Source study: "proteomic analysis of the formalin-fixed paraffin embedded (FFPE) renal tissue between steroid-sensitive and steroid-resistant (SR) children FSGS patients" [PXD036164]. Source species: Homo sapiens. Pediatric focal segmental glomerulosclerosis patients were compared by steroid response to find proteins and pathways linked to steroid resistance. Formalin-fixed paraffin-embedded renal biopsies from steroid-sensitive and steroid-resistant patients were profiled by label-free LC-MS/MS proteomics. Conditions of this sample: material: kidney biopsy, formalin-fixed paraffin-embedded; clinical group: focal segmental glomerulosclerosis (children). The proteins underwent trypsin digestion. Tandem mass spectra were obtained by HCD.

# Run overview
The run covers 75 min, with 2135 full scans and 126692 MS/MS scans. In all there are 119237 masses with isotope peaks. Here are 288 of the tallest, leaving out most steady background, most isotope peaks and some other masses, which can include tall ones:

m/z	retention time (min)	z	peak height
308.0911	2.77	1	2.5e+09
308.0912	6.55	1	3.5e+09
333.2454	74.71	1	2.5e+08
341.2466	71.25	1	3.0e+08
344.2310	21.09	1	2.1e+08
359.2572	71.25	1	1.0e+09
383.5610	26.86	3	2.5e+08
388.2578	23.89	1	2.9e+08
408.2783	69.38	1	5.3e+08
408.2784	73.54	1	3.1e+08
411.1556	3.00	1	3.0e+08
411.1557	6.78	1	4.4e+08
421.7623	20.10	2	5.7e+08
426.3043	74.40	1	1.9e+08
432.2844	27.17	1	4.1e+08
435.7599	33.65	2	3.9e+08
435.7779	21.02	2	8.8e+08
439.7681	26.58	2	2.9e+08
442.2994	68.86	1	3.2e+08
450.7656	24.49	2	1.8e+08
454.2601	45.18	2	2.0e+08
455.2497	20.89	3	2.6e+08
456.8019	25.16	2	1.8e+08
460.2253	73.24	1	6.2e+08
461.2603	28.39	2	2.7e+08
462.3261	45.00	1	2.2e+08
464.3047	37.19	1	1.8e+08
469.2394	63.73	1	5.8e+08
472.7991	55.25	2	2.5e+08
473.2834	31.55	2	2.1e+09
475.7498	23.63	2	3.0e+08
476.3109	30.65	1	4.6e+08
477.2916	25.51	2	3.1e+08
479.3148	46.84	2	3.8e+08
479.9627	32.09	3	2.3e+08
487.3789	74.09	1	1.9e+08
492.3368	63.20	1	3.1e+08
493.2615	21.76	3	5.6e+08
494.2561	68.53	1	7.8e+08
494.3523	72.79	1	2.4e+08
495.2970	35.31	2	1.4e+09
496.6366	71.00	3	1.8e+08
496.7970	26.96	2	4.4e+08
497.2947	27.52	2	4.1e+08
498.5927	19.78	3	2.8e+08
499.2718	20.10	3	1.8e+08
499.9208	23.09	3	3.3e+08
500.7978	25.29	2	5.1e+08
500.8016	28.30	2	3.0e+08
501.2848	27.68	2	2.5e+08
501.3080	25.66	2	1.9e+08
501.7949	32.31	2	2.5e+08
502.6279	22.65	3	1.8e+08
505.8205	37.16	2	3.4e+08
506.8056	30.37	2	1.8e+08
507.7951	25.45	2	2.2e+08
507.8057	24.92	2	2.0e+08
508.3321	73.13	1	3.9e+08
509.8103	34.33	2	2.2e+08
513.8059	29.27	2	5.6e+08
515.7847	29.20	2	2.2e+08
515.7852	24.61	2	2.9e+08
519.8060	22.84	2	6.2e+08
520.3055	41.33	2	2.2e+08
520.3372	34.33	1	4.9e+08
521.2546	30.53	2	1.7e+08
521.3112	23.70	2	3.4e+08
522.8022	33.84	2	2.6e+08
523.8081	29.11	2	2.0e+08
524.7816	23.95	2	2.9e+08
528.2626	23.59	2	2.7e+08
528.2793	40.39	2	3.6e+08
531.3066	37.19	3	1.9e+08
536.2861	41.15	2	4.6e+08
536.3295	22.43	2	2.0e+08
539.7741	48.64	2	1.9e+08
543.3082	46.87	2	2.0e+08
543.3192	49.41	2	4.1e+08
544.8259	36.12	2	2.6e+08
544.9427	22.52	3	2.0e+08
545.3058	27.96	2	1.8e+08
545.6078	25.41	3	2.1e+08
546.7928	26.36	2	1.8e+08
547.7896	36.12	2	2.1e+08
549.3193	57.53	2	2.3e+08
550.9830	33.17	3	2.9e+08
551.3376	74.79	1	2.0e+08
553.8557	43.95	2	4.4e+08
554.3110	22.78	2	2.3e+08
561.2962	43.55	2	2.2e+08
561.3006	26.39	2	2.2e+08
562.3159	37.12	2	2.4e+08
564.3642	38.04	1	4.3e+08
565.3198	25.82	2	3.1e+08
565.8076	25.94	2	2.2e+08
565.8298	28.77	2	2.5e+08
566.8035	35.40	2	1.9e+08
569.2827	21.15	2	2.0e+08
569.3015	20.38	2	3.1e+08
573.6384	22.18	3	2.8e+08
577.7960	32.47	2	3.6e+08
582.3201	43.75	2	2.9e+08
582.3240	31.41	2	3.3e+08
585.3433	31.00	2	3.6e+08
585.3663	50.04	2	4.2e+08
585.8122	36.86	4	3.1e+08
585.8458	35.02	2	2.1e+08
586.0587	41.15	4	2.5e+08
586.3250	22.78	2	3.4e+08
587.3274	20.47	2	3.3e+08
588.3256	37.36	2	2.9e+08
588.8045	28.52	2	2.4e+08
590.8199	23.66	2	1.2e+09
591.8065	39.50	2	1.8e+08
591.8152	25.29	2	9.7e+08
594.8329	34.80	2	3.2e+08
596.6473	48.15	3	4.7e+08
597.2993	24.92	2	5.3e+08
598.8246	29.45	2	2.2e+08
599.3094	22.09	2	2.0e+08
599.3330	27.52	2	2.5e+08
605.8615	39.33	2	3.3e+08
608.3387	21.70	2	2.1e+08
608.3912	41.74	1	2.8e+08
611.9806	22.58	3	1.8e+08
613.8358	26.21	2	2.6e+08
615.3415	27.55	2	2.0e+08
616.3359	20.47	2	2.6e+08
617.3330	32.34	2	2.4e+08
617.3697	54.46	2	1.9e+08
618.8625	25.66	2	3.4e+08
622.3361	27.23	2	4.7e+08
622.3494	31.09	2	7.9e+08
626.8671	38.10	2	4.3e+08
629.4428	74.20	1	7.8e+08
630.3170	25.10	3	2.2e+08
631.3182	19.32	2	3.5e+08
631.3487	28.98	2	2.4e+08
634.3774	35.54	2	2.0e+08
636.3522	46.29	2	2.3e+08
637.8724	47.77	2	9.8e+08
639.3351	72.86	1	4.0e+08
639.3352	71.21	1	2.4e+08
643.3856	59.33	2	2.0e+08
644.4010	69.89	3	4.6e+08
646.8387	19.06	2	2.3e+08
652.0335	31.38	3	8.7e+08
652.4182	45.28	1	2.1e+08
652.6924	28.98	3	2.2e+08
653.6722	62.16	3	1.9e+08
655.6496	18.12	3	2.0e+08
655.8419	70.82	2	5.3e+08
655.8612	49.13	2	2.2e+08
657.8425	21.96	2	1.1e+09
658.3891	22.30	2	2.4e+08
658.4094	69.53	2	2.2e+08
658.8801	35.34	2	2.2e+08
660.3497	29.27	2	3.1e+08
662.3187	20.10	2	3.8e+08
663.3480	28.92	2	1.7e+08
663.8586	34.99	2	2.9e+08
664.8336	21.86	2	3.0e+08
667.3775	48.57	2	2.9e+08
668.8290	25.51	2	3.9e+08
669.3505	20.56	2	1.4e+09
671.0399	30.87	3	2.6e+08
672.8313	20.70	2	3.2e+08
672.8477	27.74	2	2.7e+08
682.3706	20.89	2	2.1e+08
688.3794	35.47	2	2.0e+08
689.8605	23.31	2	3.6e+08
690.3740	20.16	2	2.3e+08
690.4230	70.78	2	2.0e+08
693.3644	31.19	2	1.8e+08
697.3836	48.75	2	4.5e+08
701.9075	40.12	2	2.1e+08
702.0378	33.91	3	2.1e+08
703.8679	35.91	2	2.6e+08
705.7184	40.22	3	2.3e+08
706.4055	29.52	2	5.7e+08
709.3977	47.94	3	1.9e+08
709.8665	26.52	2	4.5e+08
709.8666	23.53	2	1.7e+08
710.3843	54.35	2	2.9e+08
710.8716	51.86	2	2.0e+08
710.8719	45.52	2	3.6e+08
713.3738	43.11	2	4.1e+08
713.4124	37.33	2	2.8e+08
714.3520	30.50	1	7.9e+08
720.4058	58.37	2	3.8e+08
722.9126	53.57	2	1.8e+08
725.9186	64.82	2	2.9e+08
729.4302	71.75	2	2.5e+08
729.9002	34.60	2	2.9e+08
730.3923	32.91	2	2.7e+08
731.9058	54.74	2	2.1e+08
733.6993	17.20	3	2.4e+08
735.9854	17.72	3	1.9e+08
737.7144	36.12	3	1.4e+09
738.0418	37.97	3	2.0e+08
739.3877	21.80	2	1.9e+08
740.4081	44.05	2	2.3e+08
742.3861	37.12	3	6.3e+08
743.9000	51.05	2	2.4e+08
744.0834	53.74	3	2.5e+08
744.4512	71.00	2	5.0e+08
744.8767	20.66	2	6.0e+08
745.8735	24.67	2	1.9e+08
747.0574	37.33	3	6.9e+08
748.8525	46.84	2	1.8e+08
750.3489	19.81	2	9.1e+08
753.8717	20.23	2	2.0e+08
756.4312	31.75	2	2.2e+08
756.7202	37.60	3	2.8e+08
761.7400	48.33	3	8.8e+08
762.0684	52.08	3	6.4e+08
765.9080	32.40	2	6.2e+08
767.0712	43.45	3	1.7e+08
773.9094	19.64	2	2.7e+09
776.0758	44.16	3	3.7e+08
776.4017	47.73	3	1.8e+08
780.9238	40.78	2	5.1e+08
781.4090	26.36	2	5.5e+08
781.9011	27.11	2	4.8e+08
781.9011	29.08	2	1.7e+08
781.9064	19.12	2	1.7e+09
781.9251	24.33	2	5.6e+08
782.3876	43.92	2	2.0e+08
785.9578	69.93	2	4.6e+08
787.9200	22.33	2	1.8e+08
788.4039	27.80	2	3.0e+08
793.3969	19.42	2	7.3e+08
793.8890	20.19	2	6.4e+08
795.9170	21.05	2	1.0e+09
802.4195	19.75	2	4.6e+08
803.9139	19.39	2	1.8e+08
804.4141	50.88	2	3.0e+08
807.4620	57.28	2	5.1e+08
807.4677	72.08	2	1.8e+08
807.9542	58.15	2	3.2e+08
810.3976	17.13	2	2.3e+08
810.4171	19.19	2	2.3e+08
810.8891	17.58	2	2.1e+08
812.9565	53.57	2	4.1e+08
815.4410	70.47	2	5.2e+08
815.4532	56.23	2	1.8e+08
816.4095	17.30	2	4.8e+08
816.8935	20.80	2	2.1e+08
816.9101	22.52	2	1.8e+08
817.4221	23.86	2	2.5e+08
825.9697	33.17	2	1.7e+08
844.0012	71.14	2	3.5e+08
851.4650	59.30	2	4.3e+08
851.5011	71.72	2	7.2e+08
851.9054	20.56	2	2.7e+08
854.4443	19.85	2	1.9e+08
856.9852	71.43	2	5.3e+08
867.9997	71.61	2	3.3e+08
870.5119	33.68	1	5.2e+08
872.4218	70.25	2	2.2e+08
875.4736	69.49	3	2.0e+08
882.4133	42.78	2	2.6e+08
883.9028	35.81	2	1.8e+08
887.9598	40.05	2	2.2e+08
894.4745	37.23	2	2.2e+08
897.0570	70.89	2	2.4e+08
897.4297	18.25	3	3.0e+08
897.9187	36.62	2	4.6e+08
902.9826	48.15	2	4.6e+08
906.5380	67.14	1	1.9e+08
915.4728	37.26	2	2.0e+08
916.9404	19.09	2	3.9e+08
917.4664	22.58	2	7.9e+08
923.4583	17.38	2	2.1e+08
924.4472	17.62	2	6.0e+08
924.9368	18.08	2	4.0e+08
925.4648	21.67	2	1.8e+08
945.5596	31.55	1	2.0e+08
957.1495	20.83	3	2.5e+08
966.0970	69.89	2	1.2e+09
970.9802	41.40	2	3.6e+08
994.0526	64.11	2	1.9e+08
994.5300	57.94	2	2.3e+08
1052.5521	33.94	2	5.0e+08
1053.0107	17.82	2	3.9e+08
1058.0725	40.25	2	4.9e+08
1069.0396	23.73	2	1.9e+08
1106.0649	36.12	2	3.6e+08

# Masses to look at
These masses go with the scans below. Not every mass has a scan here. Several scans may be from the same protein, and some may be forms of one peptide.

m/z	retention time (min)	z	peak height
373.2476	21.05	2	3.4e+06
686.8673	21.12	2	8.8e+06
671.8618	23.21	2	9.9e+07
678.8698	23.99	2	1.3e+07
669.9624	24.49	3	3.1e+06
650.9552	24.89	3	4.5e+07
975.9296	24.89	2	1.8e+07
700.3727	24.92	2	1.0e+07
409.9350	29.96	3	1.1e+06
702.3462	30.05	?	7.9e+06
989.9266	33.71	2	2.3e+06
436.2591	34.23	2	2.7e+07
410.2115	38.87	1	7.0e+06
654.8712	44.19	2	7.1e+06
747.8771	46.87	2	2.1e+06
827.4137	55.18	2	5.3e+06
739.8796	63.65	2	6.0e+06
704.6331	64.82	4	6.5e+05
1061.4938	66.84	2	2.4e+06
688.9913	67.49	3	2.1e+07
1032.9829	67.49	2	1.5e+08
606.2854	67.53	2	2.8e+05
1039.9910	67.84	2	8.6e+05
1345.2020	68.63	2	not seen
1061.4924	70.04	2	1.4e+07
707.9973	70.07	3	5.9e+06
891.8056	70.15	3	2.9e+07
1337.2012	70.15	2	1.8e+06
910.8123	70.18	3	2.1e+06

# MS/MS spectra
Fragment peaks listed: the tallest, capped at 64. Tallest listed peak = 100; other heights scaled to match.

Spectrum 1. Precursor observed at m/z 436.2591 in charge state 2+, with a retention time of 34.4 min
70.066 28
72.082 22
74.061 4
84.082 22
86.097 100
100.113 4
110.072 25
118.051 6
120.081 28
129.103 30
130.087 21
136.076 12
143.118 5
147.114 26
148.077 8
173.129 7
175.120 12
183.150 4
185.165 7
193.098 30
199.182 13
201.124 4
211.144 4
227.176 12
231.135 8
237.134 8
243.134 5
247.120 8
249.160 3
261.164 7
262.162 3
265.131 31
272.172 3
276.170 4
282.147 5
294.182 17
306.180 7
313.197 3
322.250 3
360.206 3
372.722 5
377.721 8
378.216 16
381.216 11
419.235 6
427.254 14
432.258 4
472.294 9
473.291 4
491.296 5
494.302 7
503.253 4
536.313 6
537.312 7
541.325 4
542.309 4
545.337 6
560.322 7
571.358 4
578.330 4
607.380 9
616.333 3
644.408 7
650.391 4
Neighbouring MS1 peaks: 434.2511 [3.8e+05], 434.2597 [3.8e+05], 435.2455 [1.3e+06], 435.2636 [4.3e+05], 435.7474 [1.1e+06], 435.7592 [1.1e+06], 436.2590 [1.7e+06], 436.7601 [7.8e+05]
Fragment ions: {"86.097": "immonium L/I", "265.131": "b2", "129.103": "y1-H2O", "120.081": "immonium F", "147.114": "y1", "110.072": "immonium H", "84.082": "immonium K-NH3", "72.082": "immonium V", "130.087": "y1-NH3", "294.182": "y2", "378.216": "b3", "427.254": "prec-H2O++", "199.182": "int. II-CO", "227.176": "int. II", "381.216": "y3", "607.380": "y5", "237.134": "a2", "247.120": "b2-H2O", "560.322": "b5-H2O", "494.302": "y4", "173.129": "int. IS-CO", "372.722": "y6++", "491.296": "b4", "201.124": "int. IS", "473.291": "b4-H2O", "276.170": "y2-H2O", "578.330": "b5", "360.206": "b3-H2O"}
Ranked matches:
- (+27.99)-VHIISFK - 0.85
- anything else - 0.15

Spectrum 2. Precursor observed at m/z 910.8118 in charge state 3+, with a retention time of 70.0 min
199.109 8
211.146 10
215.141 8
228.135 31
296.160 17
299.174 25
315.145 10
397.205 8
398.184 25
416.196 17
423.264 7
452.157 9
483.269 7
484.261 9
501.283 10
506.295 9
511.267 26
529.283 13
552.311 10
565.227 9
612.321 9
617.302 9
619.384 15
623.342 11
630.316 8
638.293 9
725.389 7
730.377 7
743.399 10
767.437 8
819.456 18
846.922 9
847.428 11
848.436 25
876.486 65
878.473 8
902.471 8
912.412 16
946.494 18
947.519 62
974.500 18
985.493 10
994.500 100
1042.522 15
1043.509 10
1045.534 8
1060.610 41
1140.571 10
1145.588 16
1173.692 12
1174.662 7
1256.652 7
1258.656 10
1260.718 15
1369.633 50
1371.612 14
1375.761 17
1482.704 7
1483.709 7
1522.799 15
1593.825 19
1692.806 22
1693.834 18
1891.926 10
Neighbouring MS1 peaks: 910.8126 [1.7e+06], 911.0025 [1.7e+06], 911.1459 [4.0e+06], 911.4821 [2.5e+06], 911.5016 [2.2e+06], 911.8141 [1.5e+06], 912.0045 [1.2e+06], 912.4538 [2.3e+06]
Fragment ions: {"994.500": "y17++", "1369.633": "y11", "511.267": "b5-H2O", "848.436": "y7", "398.184": "b4-H2O", "296.160": "int. TPP", "416.196": "b4", "619.384": "int. PPTPII", "1042.522": "y8", "529.283": "b5", "847.428": "y14++ 13C", "315.145": "b3", "501.283": "a5", "985.493": "y17-H2O++", "743.399": "b7", "506.295": "int. PPTPI", "846.922": "y14++", "638.293": "y5", "397.205": "int. TPPT", "1483.709": "y12 13C", "1482.704": "y12", "725.389": "b7-H2O"}
Ranked matches:
- AGWTIITPPTPIIPDDH(+57.02)PLWMSSK - 0.30
- anything else - 0.70

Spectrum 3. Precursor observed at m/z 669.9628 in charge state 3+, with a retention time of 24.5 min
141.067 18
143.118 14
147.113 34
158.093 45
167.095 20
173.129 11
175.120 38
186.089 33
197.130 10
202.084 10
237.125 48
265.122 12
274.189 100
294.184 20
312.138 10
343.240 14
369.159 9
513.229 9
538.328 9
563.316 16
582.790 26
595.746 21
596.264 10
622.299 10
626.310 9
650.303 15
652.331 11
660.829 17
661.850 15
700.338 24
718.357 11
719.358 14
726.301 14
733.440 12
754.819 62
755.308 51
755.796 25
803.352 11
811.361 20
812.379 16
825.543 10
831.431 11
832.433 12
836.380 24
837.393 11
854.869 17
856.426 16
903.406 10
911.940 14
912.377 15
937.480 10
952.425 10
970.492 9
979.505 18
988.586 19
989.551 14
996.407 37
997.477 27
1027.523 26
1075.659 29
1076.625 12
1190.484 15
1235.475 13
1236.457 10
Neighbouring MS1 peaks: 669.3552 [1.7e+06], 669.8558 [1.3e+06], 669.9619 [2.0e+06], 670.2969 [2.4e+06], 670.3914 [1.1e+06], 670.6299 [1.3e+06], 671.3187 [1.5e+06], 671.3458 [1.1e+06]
Fragment ions: {"274.189": "y2", "754.819": "y12++", "158.093": "a2", "175.120": "y1", "996.407": "y7", "186.089": "b2", "836.380": "y6", "595.746": "y8++", "811.361": "y13++", "854.869": "y14++", "1190.484": "y8", "650.303": "y5", "726.301": "y11++", "369.159": "b4-H2O"}
Ranked matches:
- NANSLGGGFH(+57.02)C(+57.02)WTC(+57.02)DVR - 0.90

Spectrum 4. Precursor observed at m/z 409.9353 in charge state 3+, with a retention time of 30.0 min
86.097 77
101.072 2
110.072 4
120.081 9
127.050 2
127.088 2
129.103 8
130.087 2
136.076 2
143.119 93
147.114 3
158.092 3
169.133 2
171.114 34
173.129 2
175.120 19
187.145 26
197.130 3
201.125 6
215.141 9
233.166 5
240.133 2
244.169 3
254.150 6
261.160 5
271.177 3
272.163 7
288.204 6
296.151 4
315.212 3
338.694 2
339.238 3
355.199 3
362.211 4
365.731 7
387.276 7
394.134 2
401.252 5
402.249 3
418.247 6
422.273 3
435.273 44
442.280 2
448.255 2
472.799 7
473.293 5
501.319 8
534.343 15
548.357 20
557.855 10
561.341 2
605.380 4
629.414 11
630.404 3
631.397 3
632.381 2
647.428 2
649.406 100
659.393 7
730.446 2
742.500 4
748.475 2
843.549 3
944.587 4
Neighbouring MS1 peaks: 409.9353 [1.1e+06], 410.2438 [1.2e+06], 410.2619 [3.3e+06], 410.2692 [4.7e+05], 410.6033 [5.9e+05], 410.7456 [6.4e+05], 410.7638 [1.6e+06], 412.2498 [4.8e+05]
Fragment ions: {"143.119": "a2", "86.097": "immonium L/I", "171.114": "b2", "187.145": "int. IT-CO", "175.120": "y1", "629.414": "y5", "557.855": "y10++", "215.141": "int. IT", "501.319": "y4", "272.163": "int. GIT", "472.799": "y8++", "254.150": "int. GIT-H2O", "288.204": "y2", "742.500": "y6", "944.587": "y8", "843.549": "y7", "271.177": "y2-NH3", "402.249": "y3", "422.273": "y7++", "197.130": "int. IT-H2O", "158.092": "y1-NH3", "315.212": "y5++"}
Ranked matches:
- LGITTIKVNIR - 0.99

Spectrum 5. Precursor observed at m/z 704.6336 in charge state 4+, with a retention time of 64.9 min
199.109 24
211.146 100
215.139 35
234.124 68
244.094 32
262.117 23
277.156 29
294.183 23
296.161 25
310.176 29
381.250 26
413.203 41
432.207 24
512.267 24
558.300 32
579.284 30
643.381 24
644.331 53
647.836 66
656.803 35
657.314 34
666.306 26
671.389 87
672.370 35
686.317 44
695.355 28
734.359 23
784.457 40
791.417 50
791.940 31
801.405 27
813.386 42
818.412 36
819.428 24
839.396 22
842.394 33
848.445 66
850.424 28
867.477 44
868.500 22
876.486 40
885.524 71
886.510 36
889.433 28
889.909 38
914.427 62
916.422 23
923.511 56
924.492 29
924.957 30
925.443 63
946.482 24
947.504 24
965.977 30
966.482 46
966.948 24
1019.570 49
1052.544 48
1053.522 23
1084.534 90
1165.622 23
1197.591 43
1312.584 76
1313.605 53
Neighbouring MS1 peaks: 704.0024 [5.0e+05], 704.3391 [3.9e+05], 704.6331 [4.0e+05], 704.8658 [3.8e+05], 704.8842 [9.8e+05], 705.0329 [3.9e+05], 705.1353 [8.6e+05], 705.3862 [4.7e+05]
Fragment ions: {"671.389": "b6", "1312.584": "y11", "885.524": "b8", "848.445": "y7", "644.331": "y17+++", "966.482": "y17++ 13C", "784.457": "b7", "818.412": "y14++", "656.803": "y11++", "558.300": "b5", "965.977": "y17++", "296.161": "int. TPP", "734.359": "y6-NH3", "868.500": "b8-NH3"}
Ranked matches:
- K(+14.02)AGWTIITPPTPIIPDDHPLWMSSK - 0.35
- anything else - 0.65

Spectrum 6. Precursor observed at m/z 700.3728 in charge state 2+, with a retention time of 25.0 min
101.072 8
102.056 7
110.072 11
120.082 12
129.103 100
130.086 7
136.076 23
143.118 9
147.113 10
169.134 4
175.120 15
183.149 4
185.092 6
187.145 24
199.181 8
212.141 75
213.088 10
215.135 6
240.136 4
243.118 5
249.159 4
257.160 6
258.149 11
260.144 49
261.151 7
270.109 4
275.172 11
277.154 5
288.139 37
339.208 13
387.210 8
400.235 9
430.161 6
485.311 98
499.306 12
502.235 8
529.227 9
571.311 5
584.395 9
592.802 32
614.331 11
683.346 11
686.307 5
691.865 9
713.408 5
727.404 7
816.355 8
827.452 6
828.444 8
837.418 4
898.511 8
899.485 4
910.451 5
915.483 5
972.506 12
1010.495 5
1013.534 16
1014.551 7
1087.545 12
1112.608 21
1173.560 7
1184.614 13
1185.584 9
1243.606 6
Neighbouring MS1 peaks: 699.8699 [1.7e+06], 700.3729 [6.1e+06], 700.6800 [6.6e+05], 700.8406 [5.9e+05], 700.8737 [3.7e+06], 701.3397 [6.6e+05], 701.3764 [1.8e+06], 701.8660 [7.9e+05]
Fragment ions: {"129.103": "a1", "485.311": "y4", "260.144": "a2", "288.139": "b2", "1112.608": "y10", "1013.534": "y9", "275.172": "y2", "258.149": "y2-NH3", "147.113": "y1", "691.865": "prec-NH3++", "101.072": "immonium Q", "816.355": "b7", "502.235": "b4", "387.210": "b3", "898.511": "y8", "130.086": "y1-NH3", "102.056": "immonium E", "430.161": "int. DANE", "257.160": "y2-H2O", "827.452": "y7", "713.408": "y6"}
Ranked matches:
- (+57.02)-VMVDANEVPIQK - 0.60
- VM(+57.02)VDANEVPIQK - 0.10
- anything else - 0.30

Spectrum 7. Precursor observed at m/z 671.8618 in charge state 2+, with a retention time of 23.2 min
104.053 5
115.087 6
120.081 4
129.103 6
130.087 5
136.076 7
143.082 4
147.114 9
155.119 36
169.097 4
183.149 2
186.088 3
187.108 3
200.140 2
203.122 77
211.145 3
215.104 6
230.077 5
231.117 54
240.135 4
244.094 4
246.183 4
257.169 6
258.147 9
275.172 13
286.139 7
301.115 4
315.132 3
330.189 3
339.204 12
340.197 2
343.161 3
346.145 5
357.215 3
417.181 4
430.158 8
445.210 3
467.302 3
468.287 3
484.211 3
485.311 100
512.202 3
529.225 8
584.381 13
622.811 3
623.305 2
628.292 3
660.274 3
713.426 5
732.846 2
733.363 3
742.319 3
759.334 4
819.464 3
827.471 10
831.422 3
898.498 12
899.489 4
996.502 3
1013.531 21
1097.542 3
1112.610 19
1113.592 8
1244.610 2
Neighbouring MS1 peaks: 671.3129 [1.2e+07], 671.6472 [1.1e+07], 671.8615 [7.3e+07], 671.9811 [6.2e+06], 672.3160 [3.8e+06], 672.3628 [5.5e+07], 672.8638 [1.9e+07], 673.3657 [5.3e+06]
Fragment ions: {"485.311": "y4", "203.122": "a2", "231.117": "b2", "1013.531": "y9", "1112.610": "y10", "275.172": "y2", "584.381": "y5", "339.204": "int. PIQ", "898.498": "y8", "827.471": "y7", "258.147": "y2-NH3", "147.114": "y1", "430.158": "int. DANE", "286.139": "int. VDA", "215.104": "int. VD", "129.103": "y1-H2O", "130.087": "y1-NH3", "104.053": "immonium M", "346.145": "int. MVD", "713.426": "y6", "301.115": "int. DAN", "417.181": "int. MVDA", "244.094": "int. NE", "759.334": "b7", "186.088": "int. AN", "445.210": "b4", "343.161": "int. NEV", "357.215": "y6++", "211.145": "int. PI", "742.319": "b7-NH3", "187.108": "int. VD-CO", "315.132": "int. ANE", "468.287": "y4-NH3", "996.502": "y9-NH3", "467.302": "y4-H2O", "330.189": "b3", "183.149": "int. PI-CO"}
Ranked matches:
- VMVDANEVPIQK - 0.99

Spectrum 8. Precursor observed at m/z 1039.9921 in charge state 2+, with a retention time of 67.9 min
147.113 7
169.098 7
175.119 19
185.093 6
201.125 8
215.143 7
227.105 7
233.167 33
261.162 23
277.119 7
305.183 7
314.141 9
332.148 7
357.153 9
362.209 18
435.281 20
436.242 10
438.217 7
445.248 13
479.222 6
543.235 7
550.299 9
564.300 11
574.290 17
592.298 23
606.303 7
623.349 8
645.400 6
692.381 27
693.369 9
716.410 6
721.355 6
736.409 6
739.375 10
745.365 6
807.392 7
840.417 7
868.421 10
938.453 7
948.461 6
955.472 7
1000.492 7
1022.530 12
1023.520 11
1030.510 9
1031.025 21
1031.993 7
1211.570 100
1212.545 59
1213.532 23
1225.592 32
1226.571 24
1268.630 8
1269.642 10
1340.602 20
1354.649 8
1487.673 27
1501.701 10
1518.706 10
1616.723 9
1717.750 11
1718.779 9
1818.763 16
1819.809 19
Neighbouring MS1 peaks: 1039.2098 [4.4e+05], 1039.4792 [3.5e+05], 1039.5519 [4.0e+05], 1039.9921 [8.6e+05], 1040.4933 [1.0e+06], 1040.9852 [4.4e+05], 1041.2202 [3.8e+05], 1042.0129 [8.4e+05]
Fragment ions: none
Ranked matches: none found

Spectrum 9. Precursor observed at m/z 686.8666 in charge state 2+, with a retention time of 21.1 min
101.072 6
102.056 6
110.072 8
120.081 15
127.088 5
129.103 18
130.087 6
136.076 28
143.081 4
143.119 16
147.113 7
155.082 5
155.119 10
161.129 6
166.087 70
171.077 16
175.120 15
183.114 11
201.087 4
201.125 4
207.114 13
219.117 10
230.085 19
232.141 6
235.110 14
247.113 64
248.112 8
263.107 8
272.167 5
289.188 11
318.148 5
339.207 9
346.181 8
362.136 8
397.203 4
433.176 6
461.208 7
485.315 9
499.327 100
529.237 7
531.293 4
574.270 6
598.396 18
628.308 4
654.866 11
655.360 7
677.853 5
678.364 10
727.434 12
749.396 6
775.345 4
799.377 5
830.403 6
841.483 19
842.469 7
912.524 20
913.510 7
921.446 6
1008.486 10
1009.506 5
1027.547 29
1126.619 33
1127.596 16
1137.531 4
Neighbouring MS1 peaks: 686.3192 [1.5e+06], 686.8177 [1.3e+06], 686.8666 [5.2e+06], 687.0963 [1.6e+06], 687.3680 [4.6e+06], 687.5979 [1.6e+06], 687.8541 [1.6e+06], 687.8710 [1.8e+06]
Fragment ions: none
Ranked matches: not identified

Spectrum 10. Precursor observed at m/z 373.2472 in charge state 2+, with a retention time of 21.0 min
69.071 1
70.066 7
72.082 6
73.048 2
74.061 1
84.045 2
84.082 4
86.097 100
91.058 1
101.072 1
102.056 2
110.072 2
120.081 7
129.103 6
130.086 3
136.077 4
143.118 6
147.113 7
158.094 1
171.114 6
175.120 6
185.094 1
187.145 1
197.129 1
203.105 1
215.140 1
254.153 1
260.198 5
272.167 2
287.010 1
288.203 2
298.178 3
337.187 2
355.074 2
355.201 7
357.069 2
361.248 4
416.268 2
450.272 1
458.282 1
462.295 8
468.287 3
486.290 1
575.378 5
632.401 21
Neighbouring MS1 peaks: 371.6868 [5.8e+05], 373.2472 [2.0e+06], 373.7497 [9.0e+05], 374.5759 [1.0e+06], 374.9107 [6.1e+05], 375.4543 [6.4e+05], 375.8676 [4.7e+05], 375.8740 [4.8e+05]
Compared with scan 4, this peptide measures about 482.30 Da lighter. Shared peaks include scan 4's b2. Shifted by that mass: that scan's y5 to 147.113 (y1 here), y6 to 260.198 (y2 here), y7 to 361.248 (y3 here), y8 to 462.295 (y4 here).
Fragment ions: {"86.097": "immonium L/I", "632.401": "y6", "462.295": "y4", "147.113": "y1", "171.114": "b2", "143.118": "a2", "129.103": "y1-H2O", "575.378": "y5", "260.198": "y2", "84.082": "immonium K-NH3", "361.248": "y3", "130.086": "y1-NH3", "468.287": "b5-H2O", "185.094": "int. TT-H2O", "215.140": "int. IT", "197.129": "int. IT-H2O", "187.145": "int. IT-CO", "486.290": "b5", "74.061": "immonium T", "203.105": "int. TT"}
Ranked matches:
- LGITTIK - 0.99

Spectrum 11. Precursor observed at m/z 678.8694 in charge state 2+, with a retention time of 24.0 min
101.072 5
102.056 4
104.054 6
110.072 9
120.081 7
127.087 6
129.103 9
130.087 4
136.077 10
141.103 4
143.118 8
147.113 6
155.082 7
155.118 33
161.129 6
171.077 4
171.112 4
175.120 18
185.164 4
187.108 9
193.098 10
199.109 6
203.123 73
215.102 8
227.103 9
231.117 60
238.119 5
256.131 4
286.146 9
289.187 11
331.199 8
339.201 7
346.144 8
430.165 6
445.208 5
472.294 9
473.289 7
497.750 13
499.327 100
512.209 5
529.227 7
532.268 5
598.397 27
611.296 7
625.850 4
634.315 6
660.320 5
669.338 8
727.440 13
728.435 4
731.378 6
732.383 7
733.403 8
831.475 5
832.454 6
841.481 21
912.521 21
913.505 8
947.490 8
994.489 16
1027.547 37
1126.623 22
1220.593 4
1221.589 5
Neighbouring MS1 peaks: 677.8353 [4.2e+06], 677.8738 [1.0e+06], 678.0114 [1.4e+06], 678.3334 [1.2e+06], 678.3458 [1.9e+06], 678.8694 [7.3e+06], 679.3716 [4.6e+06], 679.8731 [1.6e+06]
Fragment ions: none
Ranked matches: no peptide assigned

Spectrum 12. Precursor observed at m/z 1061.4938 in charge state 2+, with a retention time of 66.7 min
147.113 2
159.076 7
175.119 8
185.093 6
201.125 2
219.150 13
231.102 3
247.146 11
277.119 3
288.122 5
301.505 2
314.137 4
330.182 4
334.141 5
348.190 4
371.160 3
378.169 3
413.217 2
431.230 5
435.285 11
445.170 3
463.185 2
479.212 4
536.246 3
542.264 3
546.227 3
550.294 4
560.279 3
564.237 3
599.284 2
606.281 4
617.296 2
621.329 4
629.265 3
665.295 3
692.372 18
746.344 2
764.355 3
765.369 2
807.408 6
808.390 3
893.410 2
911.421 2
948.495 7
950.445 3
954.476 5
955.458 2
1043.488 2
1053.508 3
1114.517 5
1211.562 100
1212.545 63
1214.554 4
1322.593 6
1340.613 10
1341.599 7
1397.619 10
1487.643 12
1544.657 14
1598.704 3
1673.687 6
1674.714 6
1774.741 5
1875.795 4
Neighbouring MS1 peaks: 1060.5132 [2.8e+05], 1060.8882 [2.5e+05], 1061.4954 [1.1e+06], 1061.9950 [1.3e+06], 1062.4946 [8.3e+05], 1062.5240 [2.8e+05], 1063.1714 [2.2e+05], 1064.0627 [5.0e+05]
Fragment ions: {"1211.562": "y10", "692.372": "y6", "219.150": "a2", "1487.643": "y12", "247.146": "b2", "1340.613": "y11", "175.119": "y1", "1322.593": "y11-H2O", "807.408": "y7", "288.122": "int. TE(+57.02)", "431.230": "b4-H2O", "334.141": "int. E(+57.02)F", "954.476": "y8", "1114.517": "y9", "1774.741": "y14", "348.190": "b3", "1875.795": "y15", "606.281": "y10++", "621.329": "y5", "330.182": "b3-H2O", "550.294": "y4", "764.355": "b6-H2O", "277.119": "int. FE", "445.170": "int. E(+57.02)FE-H2O", "893.410": "b7-H2O", "463.185": "int. E(+57.02)FE", "201.125": "int. VT", "617.296": "b5-H2O", "911.421": "b7"}
Ranked matches:
- FVTTE(+57.02)FEPC(+57.02)FDAADFIR - 0.75
- anything else - 0.25

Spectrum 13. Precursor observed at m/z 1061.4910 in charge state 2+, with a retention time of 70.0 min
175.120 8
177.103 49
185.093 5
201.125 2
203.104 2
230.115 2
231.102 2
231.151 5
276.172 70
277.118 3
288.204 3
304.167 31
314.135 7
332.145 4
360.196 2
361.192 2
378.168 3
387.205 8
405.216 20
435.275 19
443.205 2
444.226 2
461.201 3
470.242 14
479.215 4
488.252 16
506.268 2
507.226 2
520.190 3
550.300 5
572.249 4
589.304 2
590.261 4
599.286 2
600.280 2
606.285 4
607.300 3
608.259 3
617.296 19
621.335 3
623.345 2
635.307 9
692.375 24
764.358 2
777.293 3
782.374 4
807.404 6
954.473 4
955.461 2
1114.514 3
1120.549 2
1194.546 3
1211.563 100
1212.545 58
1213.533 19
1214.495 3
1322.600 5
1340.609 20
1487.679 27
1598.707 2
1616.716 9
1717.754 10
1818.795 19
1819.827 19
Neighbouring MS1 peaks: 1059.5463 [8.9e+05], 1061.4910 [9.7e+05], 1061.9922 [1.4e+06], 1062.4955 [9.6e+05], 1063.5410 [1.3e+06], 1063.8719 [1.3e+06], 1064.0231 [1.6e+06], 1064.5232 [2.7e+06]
Fragment ions: {"1211.563": "y10", "276.172": "a2", "177.103": "a1", "304.167": "b2", "1487.679": "y12", "692.375": "y6", "1340.609": "y11", "405.216": "b3", "617.296": "b5-H2O", "435.275": "y3", "1818.795": "y15", "488.252": "b4-H2O", "1717.754": "y14", "635.307": "b5", "1616.716": "y13", "175.120": "y1", "387.205": "b3-H2O", "314.135": "int. TTE-H2O", "807.404": "y7", "185.093": "int. TT-H2O", "1322.600": "y11-H2O", "550.300": "y4", "479.215": "int. TTEF", "954.473": "y8", "332.145": "int. TTE", "782.374": "b6", "606.285": "y10++", "1114.514": "y9", "621.335": "y5", "277.118": "int. EF", "378.168": "int. TEF", "520.190": "int. PC(+57.02)FD", "1194.546": "y10-NH3", "288.204": "y2", "201.125": "int. VT", "203.104": "int. TT", "1598.707": "y13-H2O", "506.268": "b4", "764.358": "b6-H2O"}
Ranked matches:
- (+57.02)-FVTTEFEPC(+57.02)FDAADFIR - 0.70
- anything else - 0.30

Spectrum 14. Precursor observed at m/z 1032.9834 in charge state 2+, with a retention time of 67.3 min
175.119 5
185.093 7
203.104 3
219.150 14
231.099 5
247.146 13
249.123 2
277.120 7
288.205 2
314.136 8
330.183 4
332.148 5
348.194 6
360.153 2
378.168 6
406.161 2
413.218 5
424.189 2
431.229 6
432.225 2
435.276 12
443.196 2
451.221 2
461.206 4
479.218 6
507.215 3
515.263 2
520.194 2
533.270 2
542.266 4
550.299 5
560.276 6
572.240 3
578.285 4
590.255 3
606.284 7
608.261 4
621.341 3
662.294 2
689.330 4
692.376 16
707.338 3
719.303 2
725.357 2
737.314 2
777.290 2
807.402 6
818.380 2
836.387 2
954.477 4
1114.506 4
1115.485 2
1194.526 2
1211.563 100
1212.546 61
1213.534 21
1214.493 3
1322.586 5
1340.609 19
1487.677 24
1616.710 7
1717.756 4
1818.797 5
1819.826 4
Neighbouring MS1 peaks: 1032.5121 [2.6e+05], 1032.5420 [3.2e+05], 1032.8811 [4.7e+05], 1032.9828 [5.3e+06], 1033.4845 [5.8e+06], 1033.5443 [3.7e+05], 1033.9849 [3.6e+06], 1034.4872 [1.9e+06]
Fragment ions: {"1211.563": "y10", "1487.677": "y12", "1340.609": "y11", "692.376": "y6", "219.150": "a2", "247.146": "b2", "435.276": "y3", "314.136": "int. TTE-H2O", "277.120": "int. EF", "606.284": "y10++", "1616.710": "y13", "185.093": "int. TT-H2O", "431.229": "b4-H2O", "807.402": "y7", "560.276": "b5-H2O", "378.168": "int. TEF", "479.218": "int. TTEF", "348.194": "b3", "332.148": "int. TTE", "175.119": "y1", "1818.797": "y15", "550.299": "y4", "1322.586": "y11-H2O", "231.099": "int. TE", "954.477": "y8", "1717.756": "y14", "1114.506": "y9", "578.285": "b5", "330.183": "b3-H2O", "203.104": "int. TT", "707.338": "b6-H2O", "621.341": "y5", "507.215": "int. TEFE", "1194.526": "y10-NH3", "249.123": "int. EF-CO", "836.387": "b7-H2O", "725.357": "b6", "533.270": "y4-NH3", "406.161": "int. EFE", "662.294": "y11-NH3++", "288.205": "y2"}
Ranked matches:
- FVTTEFEPC(+57.02)FDAADFIR - 0.99

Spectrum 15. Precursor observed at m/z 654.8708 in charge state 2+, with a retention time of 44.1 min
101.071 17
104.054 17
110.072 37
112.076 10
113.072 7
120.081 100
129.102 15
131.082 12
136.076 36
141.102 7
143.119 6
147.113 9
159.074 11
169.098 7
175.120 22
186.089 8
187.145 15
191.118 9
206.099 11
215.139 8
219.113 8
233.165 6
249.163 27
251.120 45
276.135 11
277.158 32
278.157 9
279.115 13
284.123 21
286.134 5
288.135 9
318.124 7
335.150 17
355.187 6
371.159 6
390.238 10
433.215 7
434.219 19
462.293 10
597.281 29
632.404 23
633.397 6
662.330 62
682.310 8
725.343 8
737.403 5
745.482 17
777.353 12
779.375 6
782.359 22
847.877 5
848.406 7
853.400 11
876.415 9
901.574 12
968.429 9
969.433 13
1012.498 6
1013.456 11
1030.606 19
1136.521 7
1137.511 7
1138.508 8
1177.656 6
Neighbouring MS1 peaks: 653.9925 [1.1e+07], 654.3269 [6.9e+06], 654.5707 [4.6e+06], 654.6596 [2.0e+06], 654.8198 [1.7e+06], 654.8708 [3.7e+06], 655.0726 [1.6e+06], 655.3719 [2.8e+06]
Compared with scan 10, this peptide measures about 563.25 Da heavier. Shared peaks include scan 10's y1, y4 and y6.
Fragment ions: {"120.081": "immonium F", "251.120": "a2", "632.404": "y6", "1030.606": "y9", "745.482": "y7", "104.054": "immonium M", "129.102": "y1-H2O", "279.115": "b2", "901.574": "y8", "462.293": "y4", "147.113": "y1"}
Ranked matches:
- MFEK(+27.99)LGITTIK - 0.75
- anything else - 0.25

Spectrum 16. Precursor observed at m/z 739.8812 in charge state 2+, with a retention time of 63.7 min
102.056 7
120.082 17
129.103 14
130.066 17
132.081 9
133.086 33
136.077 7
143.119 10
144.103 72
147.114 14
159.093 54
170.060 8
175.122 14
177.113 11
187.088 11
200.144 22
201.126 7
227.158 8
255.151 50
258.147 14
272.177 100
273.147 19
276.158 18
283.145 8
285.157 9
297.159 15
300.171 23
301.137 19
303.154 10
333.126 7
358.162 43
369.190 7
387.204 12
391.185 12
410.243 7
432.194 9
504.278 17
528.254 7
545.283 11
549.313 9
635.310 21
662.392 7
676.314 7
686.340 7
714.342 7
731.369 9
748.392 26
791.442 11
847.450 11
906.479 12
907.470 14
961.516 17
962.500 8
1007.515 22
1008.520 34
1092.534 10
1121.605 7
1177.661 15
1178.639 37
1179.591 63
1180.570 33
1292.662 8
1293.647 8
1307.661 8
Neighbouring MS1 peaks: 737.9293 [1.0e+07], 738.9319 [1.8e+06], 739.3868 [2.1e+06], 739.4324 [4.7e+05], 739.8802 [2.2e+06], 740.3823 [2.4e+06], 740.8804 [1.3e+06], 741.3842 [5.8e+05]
Fragment ions: {"272.177": "a2", "1179.591": "y10", "159.093": "immonium W", "358.162": "int. LDE", "748.392": "y6", "300.171": "b2", "635.310": "y5", "276.158": "y2", "961.516": "y8", "258.147": "y2-H2O", "147.114": "y1", "129.103": "y1-H2O", "391.185": "y3", "387.204": "b3", "847.450": "y7", "1092.534": "y9", "432.194": "int. SMNV", "731.369": "prec-NH3++", "1292.662": "y11", "333.126": "int. SMN", "369.190": "b3-H2O", "714.342": "b6-NH3", "102.056": "immonium E"}
Ranked matches:
- WLSMNVLMLDEK - 0.99

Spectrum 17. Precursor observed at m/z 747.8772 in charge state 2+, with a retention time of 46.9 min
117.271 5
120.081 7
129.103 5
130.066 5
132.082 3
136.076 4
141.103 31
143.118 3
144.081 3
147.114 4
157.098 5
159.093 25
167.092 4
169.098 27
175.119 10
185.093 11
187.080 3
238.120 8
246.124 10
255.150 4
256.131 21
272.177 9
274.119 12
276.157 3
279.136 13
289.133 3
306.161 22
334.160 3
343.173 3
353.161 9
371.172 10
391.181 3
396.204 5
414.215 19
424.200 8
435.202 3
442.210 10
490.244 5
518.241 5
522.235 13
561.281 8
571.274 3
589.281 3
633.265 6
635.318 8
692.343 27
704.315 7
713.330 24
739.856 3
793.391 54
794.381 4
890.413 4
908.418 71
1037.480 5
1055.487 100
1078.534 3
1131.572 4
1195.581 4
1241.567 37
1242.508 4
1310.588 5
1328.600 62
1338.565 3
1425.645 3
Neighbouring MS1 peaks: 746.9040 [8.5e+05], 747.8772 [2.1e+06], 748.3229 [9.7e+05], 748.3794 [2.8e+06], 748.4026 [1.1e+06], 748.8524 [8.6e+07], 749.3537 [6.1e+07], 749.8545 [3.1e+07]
Compared with scan 16, the neutral mass is about 15.99 Da heavier. Recurring here: scan 16's y1, y2, y3 and y5. Moved by the same mass: that scan's y10 to 1195.581.
Fragment ions: {"159.093": "immonium W", "272.177": "a2", "635.318": "y5", "129.103": "y1-H2O", "147.114": "y1", "1131.572": "y10-CH4SO", "1195.581": "y10", "589.281": "y10-H2O++", "391.181": "y3", "276.157": "y2"}
Ranked matches:
- WLSM(+15.99)NVLMLDEK - 0.85
- anything else - 0.15
Further peaks fit a co-eluting peptide: APSWFDTGLSEMR (2+), giving b2 169.098, y1 175.119, b3 256.131, y2 306.161, y3 435.202, b4 442.210, y4 522.235, y6 692.343, y7 793.391, y8 908.418, y9 1055.487, y10 1241.567, y11 1328.600

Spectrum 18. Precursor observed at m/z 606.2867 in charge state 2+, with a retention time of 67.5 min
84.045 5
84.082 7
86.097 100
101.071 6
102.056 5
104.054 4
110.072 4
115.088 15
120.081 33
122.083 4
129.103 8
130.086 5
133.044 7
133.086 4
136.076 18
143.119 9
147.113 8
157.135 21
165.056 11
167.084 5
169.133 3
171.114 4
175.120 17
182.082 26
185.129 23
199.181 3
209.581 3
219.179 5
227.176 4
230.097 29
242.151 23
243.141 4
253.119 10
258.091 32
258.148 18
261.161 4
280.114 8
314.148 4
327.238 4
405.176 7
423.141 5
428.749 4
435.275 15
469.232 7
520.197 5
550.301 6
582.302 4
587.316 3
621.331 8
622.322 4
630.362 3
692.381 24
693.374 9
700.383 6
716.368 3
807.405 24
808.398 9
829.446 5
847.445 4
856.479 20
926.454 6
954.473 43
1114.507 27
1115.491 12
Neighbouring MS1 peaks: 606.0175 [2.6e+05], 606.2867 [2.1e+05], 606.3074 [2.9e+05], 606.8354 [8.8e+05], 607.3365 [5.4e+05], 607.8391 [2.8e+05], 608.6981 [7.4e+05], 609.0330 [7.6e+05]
Against scan 14, this peptide measures about 853.39 Da lighter. Shared peaks include scan 14's y1, y3, y4, y5, y6, y7, y8 and y9.
Fragment ions: {"86.097": "immonium L/I", "954.473": "y8", "120.081": "immonium F", "258.091": "b2", "230.097": "a2", "1114.507": "y9", "807.405": "y7", "692.381": "y6", "175.120": "y1", "435.275": "y3", "621.331": "y5", "133.044": "immonium C(cam)", "405.176": "int. FDAA", "469.232": "y8-NH3++", "550.301": "y4", "261.161": "int. FI"}
Ranked matches:
- PC(+57.02)FDAADFIR - 0.99

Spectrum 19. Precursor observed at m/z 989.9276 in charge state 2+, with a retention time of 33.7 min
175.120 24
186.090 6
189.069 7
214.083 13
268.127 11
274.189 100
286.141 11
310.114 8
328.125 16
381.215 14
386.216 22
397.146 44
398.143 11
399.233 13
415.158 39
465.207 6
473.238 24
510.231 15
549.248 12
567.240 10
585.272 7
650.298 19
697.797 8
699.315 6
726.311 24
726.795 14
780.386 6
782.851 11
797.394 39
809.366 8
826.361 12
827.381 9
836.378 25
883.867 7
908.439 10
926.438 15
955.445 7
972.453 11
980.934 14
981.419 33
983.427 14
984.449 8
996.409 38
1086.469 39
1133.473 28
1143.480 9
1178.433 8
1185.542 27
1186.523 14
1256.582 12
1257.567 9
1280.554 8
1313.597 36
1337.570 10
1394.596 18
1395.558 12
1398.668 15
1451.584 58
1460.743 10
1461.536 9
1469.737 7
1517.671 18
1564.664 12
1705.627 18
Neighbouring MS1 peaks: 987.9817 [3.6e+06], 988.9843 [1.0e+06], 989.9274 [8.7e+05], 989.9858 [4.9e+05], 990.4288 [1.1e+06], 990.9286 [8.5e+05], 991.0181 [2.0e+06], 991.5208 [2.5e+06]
Against scan 3, this peptide measures about 29.03 Da lighter. Shared peaks include that scan's y1, y2, y5, y6 and y7.
Fragment ions: {"274.189": "y2", "1451.584": "y12", "397.146": "b4-H2O", "415.158": "b4", "996.409": "y7", "981.419": "prec-NH3++", "1133.473": "y8", "836.378": "y6", "726.311": "y12++", "175.120": "y1", "650.298": "y5", "1705.627": "b15", "1394.596": "y11", "328.125": "b3", "510.231": "b5-H2O", "980.934": "prec-H2O++", "983.427": "b10", "214.083": "b2", "1564.664": "y13", "549.248": "y4", "826.361": "y14++", "782.851": "y13++", "567.240": "y8++", "1337.570": "y10", "1143.480": "b11", "310.114": "b3-H2O", "1280.554": "y9", "697.797": "y11++", "585.272": "b6", "955.445": "a10", "699.315": "b8", "186.090": "a2"}
Ranked matches:
- (+27.99)-NANSLGGGFHC(+57.02)WTC(+57.02)DVR - 0.90

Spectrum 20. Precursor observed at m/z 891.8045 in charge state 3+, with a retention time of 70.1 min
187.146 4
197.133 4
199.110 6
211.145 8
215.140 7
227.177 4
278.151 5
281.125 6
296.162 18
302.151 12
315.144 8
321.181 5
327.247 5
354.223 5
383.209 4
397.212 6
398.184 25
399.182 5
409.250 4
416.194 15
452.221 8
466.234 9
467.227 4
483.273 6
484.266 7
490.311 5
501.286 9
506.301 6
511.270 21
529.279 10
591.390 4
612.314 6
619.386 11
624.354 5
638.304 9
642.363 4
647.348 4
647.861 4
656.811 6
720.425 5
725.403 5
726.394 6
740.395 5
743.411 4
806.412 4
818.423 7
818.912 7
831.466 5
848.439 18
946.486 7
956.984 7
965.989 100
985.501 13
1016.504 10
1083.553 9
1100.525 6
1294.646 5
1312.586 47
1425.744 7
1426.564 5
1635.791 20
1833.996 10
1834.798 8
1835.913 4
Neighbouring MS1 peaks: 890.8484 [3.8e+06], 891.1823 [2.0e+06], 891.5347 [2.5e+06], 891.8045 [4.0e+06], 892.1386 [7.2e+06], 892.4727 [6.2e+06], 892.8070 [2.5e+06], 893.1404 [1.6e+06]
Fragment ions: {"965.989": "y17++", "1312.586": "y11", "398.184": "b4-H2O", "511.270": "b5-H2O", "1635.791": "y14", "848.439": "y7", "296.162": "int. TPP", "416.194": "b4", "985.501": "y8", "619.386": "int. PPTPII", "1016.504": "y18++", "529.279": "b5", "501.286": "a5", "638.304": "y5", "211.145": "int. PI", "315.144": "b3", "452.221": "y4", "818.423": "y14++", "215.140": "int. TI", "956.984": "y17-H2O++", "199.110": "int. TP", "506.301": "int. PPTPI", "656.811": "y11++", "397.212": "int. TPPT", "1100.525": "y9", "624.354": "b6-H2O", "278.151": "int. TPP-H2O", "321.181": "y3", "725.403": "b7-H2O", "743.411": "b7", "642.363": "b6", "187.146": "int. TI-CO", "409.250": "int. ITPP", "227.177": "int. II"}
Ranked matches:
- AGWTIITPPTPIIPDDHPLWMSSK - 0.99

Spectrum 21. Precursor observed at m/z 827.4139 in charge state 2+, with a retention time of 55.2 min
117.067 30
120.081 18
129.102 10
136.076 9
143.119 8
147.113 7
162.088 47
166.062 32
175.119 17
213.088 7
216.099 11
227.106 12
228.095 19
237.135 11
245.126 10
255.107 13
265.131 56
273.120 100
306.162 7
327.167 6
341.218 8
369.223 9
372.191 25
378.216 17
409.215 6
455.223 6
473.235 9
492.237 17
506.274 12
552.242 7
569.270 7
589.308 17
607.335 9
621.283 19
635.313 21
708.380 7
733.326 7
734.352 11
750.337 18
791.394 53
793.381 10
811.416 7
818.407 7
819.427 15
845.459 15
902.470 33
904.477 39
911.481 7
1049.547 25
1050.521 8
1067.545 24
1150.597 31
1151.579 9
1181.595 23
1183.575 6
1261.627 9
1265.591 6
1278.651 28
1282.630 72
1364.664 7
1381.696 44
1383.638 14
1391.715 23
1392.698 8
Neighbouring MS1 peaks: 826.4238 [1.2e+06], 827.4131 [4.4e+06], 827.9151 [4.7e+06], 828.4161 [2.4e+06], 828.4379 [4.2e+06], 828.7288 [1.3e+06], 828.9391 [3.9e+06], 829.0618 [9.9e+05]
Fragment ions: {"273.120": "b2", "1282.630": "y10", "791.394": "y6", "1381.696": "y11", "904.477": "y7", "117.067": "a1", "372.191": "b3", "1067.545": "y8", "1181.595": "y9", "621.283": "y4", "750.337": "b6", "175.119": "y1", "492.237": "y3", "255.107": "b2-H2O", "216.099": "int. TN", "734.352": "y5", "245.126": "a2", "136.076": "immonium Y", "473.235": "b4", "1050.521": "y8-NH3", "306.162": "y2", "569.270": "b5-H2O", "733.326": "b6-NH3", "818.407": "prec-H2O++", "1364.664": "y11-NH3", "1265.591": "y10-NH3", "455.223": "b4-H2O"}
Ranked matches:
- (+57.02)-SQVTNYLGIEWMR - 0.70
- anything else - 0.30

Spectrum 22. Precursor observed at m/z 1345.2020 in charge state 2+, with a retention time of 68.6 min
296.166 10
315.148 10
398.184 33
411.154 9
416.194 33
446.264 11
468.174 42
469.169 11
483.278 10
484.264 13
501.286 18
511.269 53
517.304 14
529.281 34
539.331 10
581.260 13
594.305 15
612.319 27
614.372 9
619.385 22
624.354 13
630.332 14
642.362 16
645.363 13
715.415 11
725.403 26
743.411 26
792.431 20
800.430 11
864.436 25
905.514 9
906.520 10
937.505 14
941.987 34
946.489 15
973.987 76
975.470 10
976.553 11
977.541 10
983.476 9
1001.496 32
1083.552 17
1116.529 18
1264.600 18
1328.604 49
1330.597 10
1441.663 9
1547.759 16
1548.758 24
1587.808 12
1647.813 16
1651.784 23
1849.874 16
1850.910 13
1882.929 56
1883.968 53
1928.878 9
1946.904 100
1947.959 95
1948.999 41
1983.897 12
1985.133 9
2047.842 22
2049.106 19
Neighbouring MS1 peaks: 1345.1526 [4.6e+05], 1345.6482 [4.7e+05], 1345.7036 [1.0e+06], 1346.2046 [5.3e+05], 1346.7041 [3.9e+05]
Relative to scan 20, this peptide measures about 16.00 Da heavier. Shared peaks include scan 20's b3, b4, b5, b6 and b7. Moved by the same mass: scan 20's y7 to 864.436, y8 to 1001.496, y9 to 1116.529, y11 to 1328.604, y14 to 1651.784.
Fragment ions: {"973.987": "y17++", "511.269": "b5-H2O", "1328.604": "y11", "941.987": "y17-CH4SO++", "529.281": "b5", "416.194": "b4", "398.184": "b4-H2O", "1001.496": "y8", "725.403": "b7-H2O", "743.411": "b7", "864.436": "y7", "1651.784": "y14", "619.385": "int. PPTPII", "501.286": "a5", "1116.529": "y9", "1264.600": "y11-CH4SO", "642.362": "b6", "937.505": "b9", "624.354": "b6-H2O", "800.430": "y7-CH4SO", "715.415": "a7", "315.148": "b3", "983.476": "y8-H2O", "1441.663": "y12", "614.372": "a6"}
Ranked matches:
- AGWTIITPPTPIIPDDHPLWM(+15.99)SSK - 0.99

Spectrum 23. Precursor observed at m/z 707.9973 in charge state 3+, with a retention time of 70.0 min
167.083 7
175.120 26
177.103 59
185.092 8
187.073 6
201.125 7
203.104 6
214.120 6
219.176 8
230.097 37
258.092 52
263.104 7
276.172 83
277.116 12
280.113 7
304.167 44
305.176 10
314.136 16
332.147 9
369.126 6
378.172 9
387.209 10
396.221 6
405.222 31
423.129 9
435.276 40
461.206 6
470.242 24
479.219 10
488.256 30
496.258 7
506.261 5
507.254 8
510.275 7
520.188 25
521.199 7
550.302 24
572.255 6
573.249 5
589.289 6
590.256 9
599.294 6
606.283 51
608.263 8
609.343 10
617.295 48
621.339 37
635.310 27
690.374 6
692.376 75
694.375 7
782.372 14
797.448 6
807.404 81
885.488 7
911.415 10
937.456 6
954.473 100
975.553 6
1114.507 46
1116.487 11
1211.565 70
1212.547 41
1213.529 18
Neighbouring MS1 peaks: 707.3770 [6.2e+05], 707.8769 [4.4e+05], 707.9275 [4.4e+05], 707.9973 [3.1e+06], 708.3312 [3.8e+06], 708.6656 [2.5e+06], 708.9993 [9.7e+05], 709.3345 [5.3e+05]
Relative to scan 14, this peptide measures about 57.02 Da heavier. The peaks in common include scan 14's y4, y5, y6, y7, y8, y9, y10 and y10++. Moved by the same mass: that scan's b2 to 304.167, b5 to 635.310, b6 to 782.372.
Fragment ions: {"954.473": "y8", "276.172": "a2", "807.404": "y7", "692.376": "y6", "1211.565": "y10", "177.103": "a1", "258.092": "int. PC(+57.02)", "606.283": "y10++", "617.295": "b5-H2O", "1114.507": "y9", "304.167": "b2", "435.276": "y3", "230.097": "int. PC(+57.02)-CO", "621.339": "y5", "488.256": "b4-H2O", "635.310": "b5", "175.120": "y1", "520.188": "int. PC(+57.02)FD", "550.302": "y4", "314.136": "int. TTE-H2O", "782.372": "b6", "387.209": "b3-H2O", "479.219": "int. TTEF", "911.415": "b7", "332.147": "int. TTE", "185.092": "int. TT-H2O", "263.104": "int. FD", "201.125": "int. VT", "203.104": "int. TT", "187.073": "int. DA", "506.261": "b4"}
Ranked matches:
- (+57.02)-FVTTEFEPC(+57.02)FDAADFIR - 0.65
- anything else - 0.35

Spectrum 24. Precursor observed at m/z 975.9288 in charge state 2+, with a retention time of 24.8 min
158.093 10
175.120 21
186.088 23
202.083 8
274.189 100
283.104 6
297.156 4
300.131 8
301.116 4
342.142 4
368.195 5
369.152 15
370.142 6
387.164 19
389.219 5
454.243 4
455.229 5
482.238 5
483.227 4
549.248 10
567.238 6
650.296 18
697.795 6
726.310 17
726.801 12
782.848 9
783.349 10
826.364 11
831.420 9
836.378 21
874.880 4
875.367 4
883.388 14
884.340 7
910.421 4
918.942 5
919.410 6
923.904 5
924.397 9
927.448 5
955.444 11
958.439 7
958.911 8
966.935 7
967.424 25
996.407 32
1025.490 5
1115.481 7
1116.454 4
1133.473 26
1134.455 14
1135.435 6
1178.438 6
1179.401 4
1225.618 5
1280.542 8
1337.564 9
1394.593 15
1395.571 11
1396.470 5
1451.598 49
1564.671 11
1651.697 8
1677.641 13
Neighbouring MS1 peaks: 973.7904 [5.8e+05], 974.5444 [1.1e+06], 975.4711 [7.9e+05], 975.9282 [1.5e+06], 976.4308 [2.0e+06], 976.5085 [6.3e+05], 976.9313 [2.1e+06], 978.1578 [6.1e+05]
Against scan 3, the neutral mass is about 57.02 Da lighter. Recurring here: scan 3's b2, y1, y2, y5, y6 and y7. Moved by the same mass, divided by the ion's charge: scan 3's y8 to 1133.473, y8++ to 567.238, y11++ to 697.795, y12++ to 726.310, y13++ to 782.848.
Fragment ions: {"274.189": "y2", "1451.598": "y12", "996.407": "y7", "1133.473": "y8", "967.424": "prec-NH3++", "186.088": "b2", "836.378": "y6", "175.120": "y1", "387.164": "b4", "650.296": "y5", "726.310": "y12++", "369.152": "b4-H2O", "1394.593": "y11", "883.388": "y15++", "1677.641": "b15", "955.444": "b10", "826.364": "y14++", "1564.671": "y13", "549.248": "y4", "158.093": "a2", "783.349": "y13++ 13C", "1337.564": "y10", "782.848": "y13++", "1651.697": "y14", "300.131": "b3", "1280.542": "y9", "202.083": "int. NS", "966.935": "prec-H2O++", "1115.481": "b11", "370.142": "b4-NH3", "697.795": "y11++", "567.238": "y8++", "283.104": "b3-NH3", "482.238": "b5-H2O", "389.219": "y3", "927.448": "a10", "1116.454": "y8-NH3", "874.880": "y15-NH3++", "483.227": "b5-NH3"}
Ranked matches:
- NANSLGGGFHC(+57.02)WTC(+57.02)DVR - 0.99

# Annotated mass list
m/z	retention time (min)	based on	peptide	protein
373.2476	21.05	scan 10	LGITTIK	GATM
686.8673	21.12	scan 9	no label	-
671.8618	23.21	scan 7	VMVDANEVPIQK	GATM
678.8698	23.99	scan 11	no label	-
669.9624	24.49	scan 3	NANSLGGGFH(+57.02)C(+57.02)WTC(+57.02)DVR	GATM
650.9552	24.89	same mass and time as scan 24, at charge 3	NANSLGGGFHC(+57.02)WTC(+57.02)DVR	GATM
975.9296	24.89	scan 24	NANSLGGGFHC(+57.02)WTC(+57.02)DVR	GATM
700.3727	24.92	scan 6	(+57.02)-VMVDANEVPIQK (uncertain)	GATM, if the peptide is right
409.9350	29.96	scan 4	LGITTIKVNIR	GATM
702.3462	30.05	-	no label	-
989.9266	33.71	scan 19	(+27.99)-NANSLGGGFHC(+57.02)WTC(+57.02)DVR	GATM
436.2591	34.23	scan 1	(+27.99)-VHIISFK	GATM
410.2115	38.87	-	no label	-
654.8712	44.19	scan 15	MFEK(+27.99)LGITTIK (uncertain)	GATM, if the peptide is right
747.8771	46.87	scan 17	WLSM(+15.99)NVLMLDEK	GATM
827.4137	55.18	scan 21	(+57.02)-SQVTNYLGIEWMR (uncertain)	GATM, if the peptide is right
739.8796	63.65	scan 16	WLSMNVLMLDEK	GATM
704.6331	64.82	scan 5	K(+14.02)AGWTIITPPTPIIPDDHPLWMSSK (only a guess)	GATM, if the peptide is right
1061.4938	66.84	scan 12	FVTTE(+57.02)FEPC(+57.02)FDAADFIR (uncertain)	GATM, if the peptide is right
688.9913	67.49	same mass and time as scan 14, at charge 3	FVTTEFEPC(+57.02)FDAADFIR	GATM
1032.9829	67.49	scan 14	FVTTEFEPC(+57.02)FDAADFIR	GATM
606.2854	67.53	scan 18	PC(+57.02)FDAADFIR	GATM
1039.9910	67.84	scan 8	no label	-
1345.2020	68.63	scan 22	AGWTIITPPTPIIPDDHPLWM(+15.99)SSK	GATM
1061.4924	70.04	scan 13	(+57.02)-FVTTEFEPC(+57.02)FDAADFIR (uncertain)	GATM, if the peptide is right
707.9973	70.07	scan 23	(+57.02)-FVTTEFEPC(+57.02)FDAADFIR (uncertain)	GATM, if the peptide is right
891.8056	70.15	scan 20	AGWTIITPPTPIIPDDHPLWMSSK	GATM
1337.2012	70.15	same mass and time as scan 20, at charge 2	AGWTIITPPTPIIPDDHPLWMSSK	GATM
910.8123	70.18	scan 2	AGWTIITPPTPIIPDDH(+57.02)PLWMSSK (only a guess)	GATM, if the peptide is right

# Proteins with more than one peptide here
- Scans 1, 3, 4, 7, 10, 14, 16, 17, 18, 19, 20, 22 and 24: 9 peptides of Glycine amidinotransferase, mitochondrial (GATM, P50440). These scans cover residues 244-260, 291-297, 333-368, 370-381 and 386-413 of its 423 residues. Scans 2, 5, 6, 12, 13, 15, 21 and 23 may belong here too.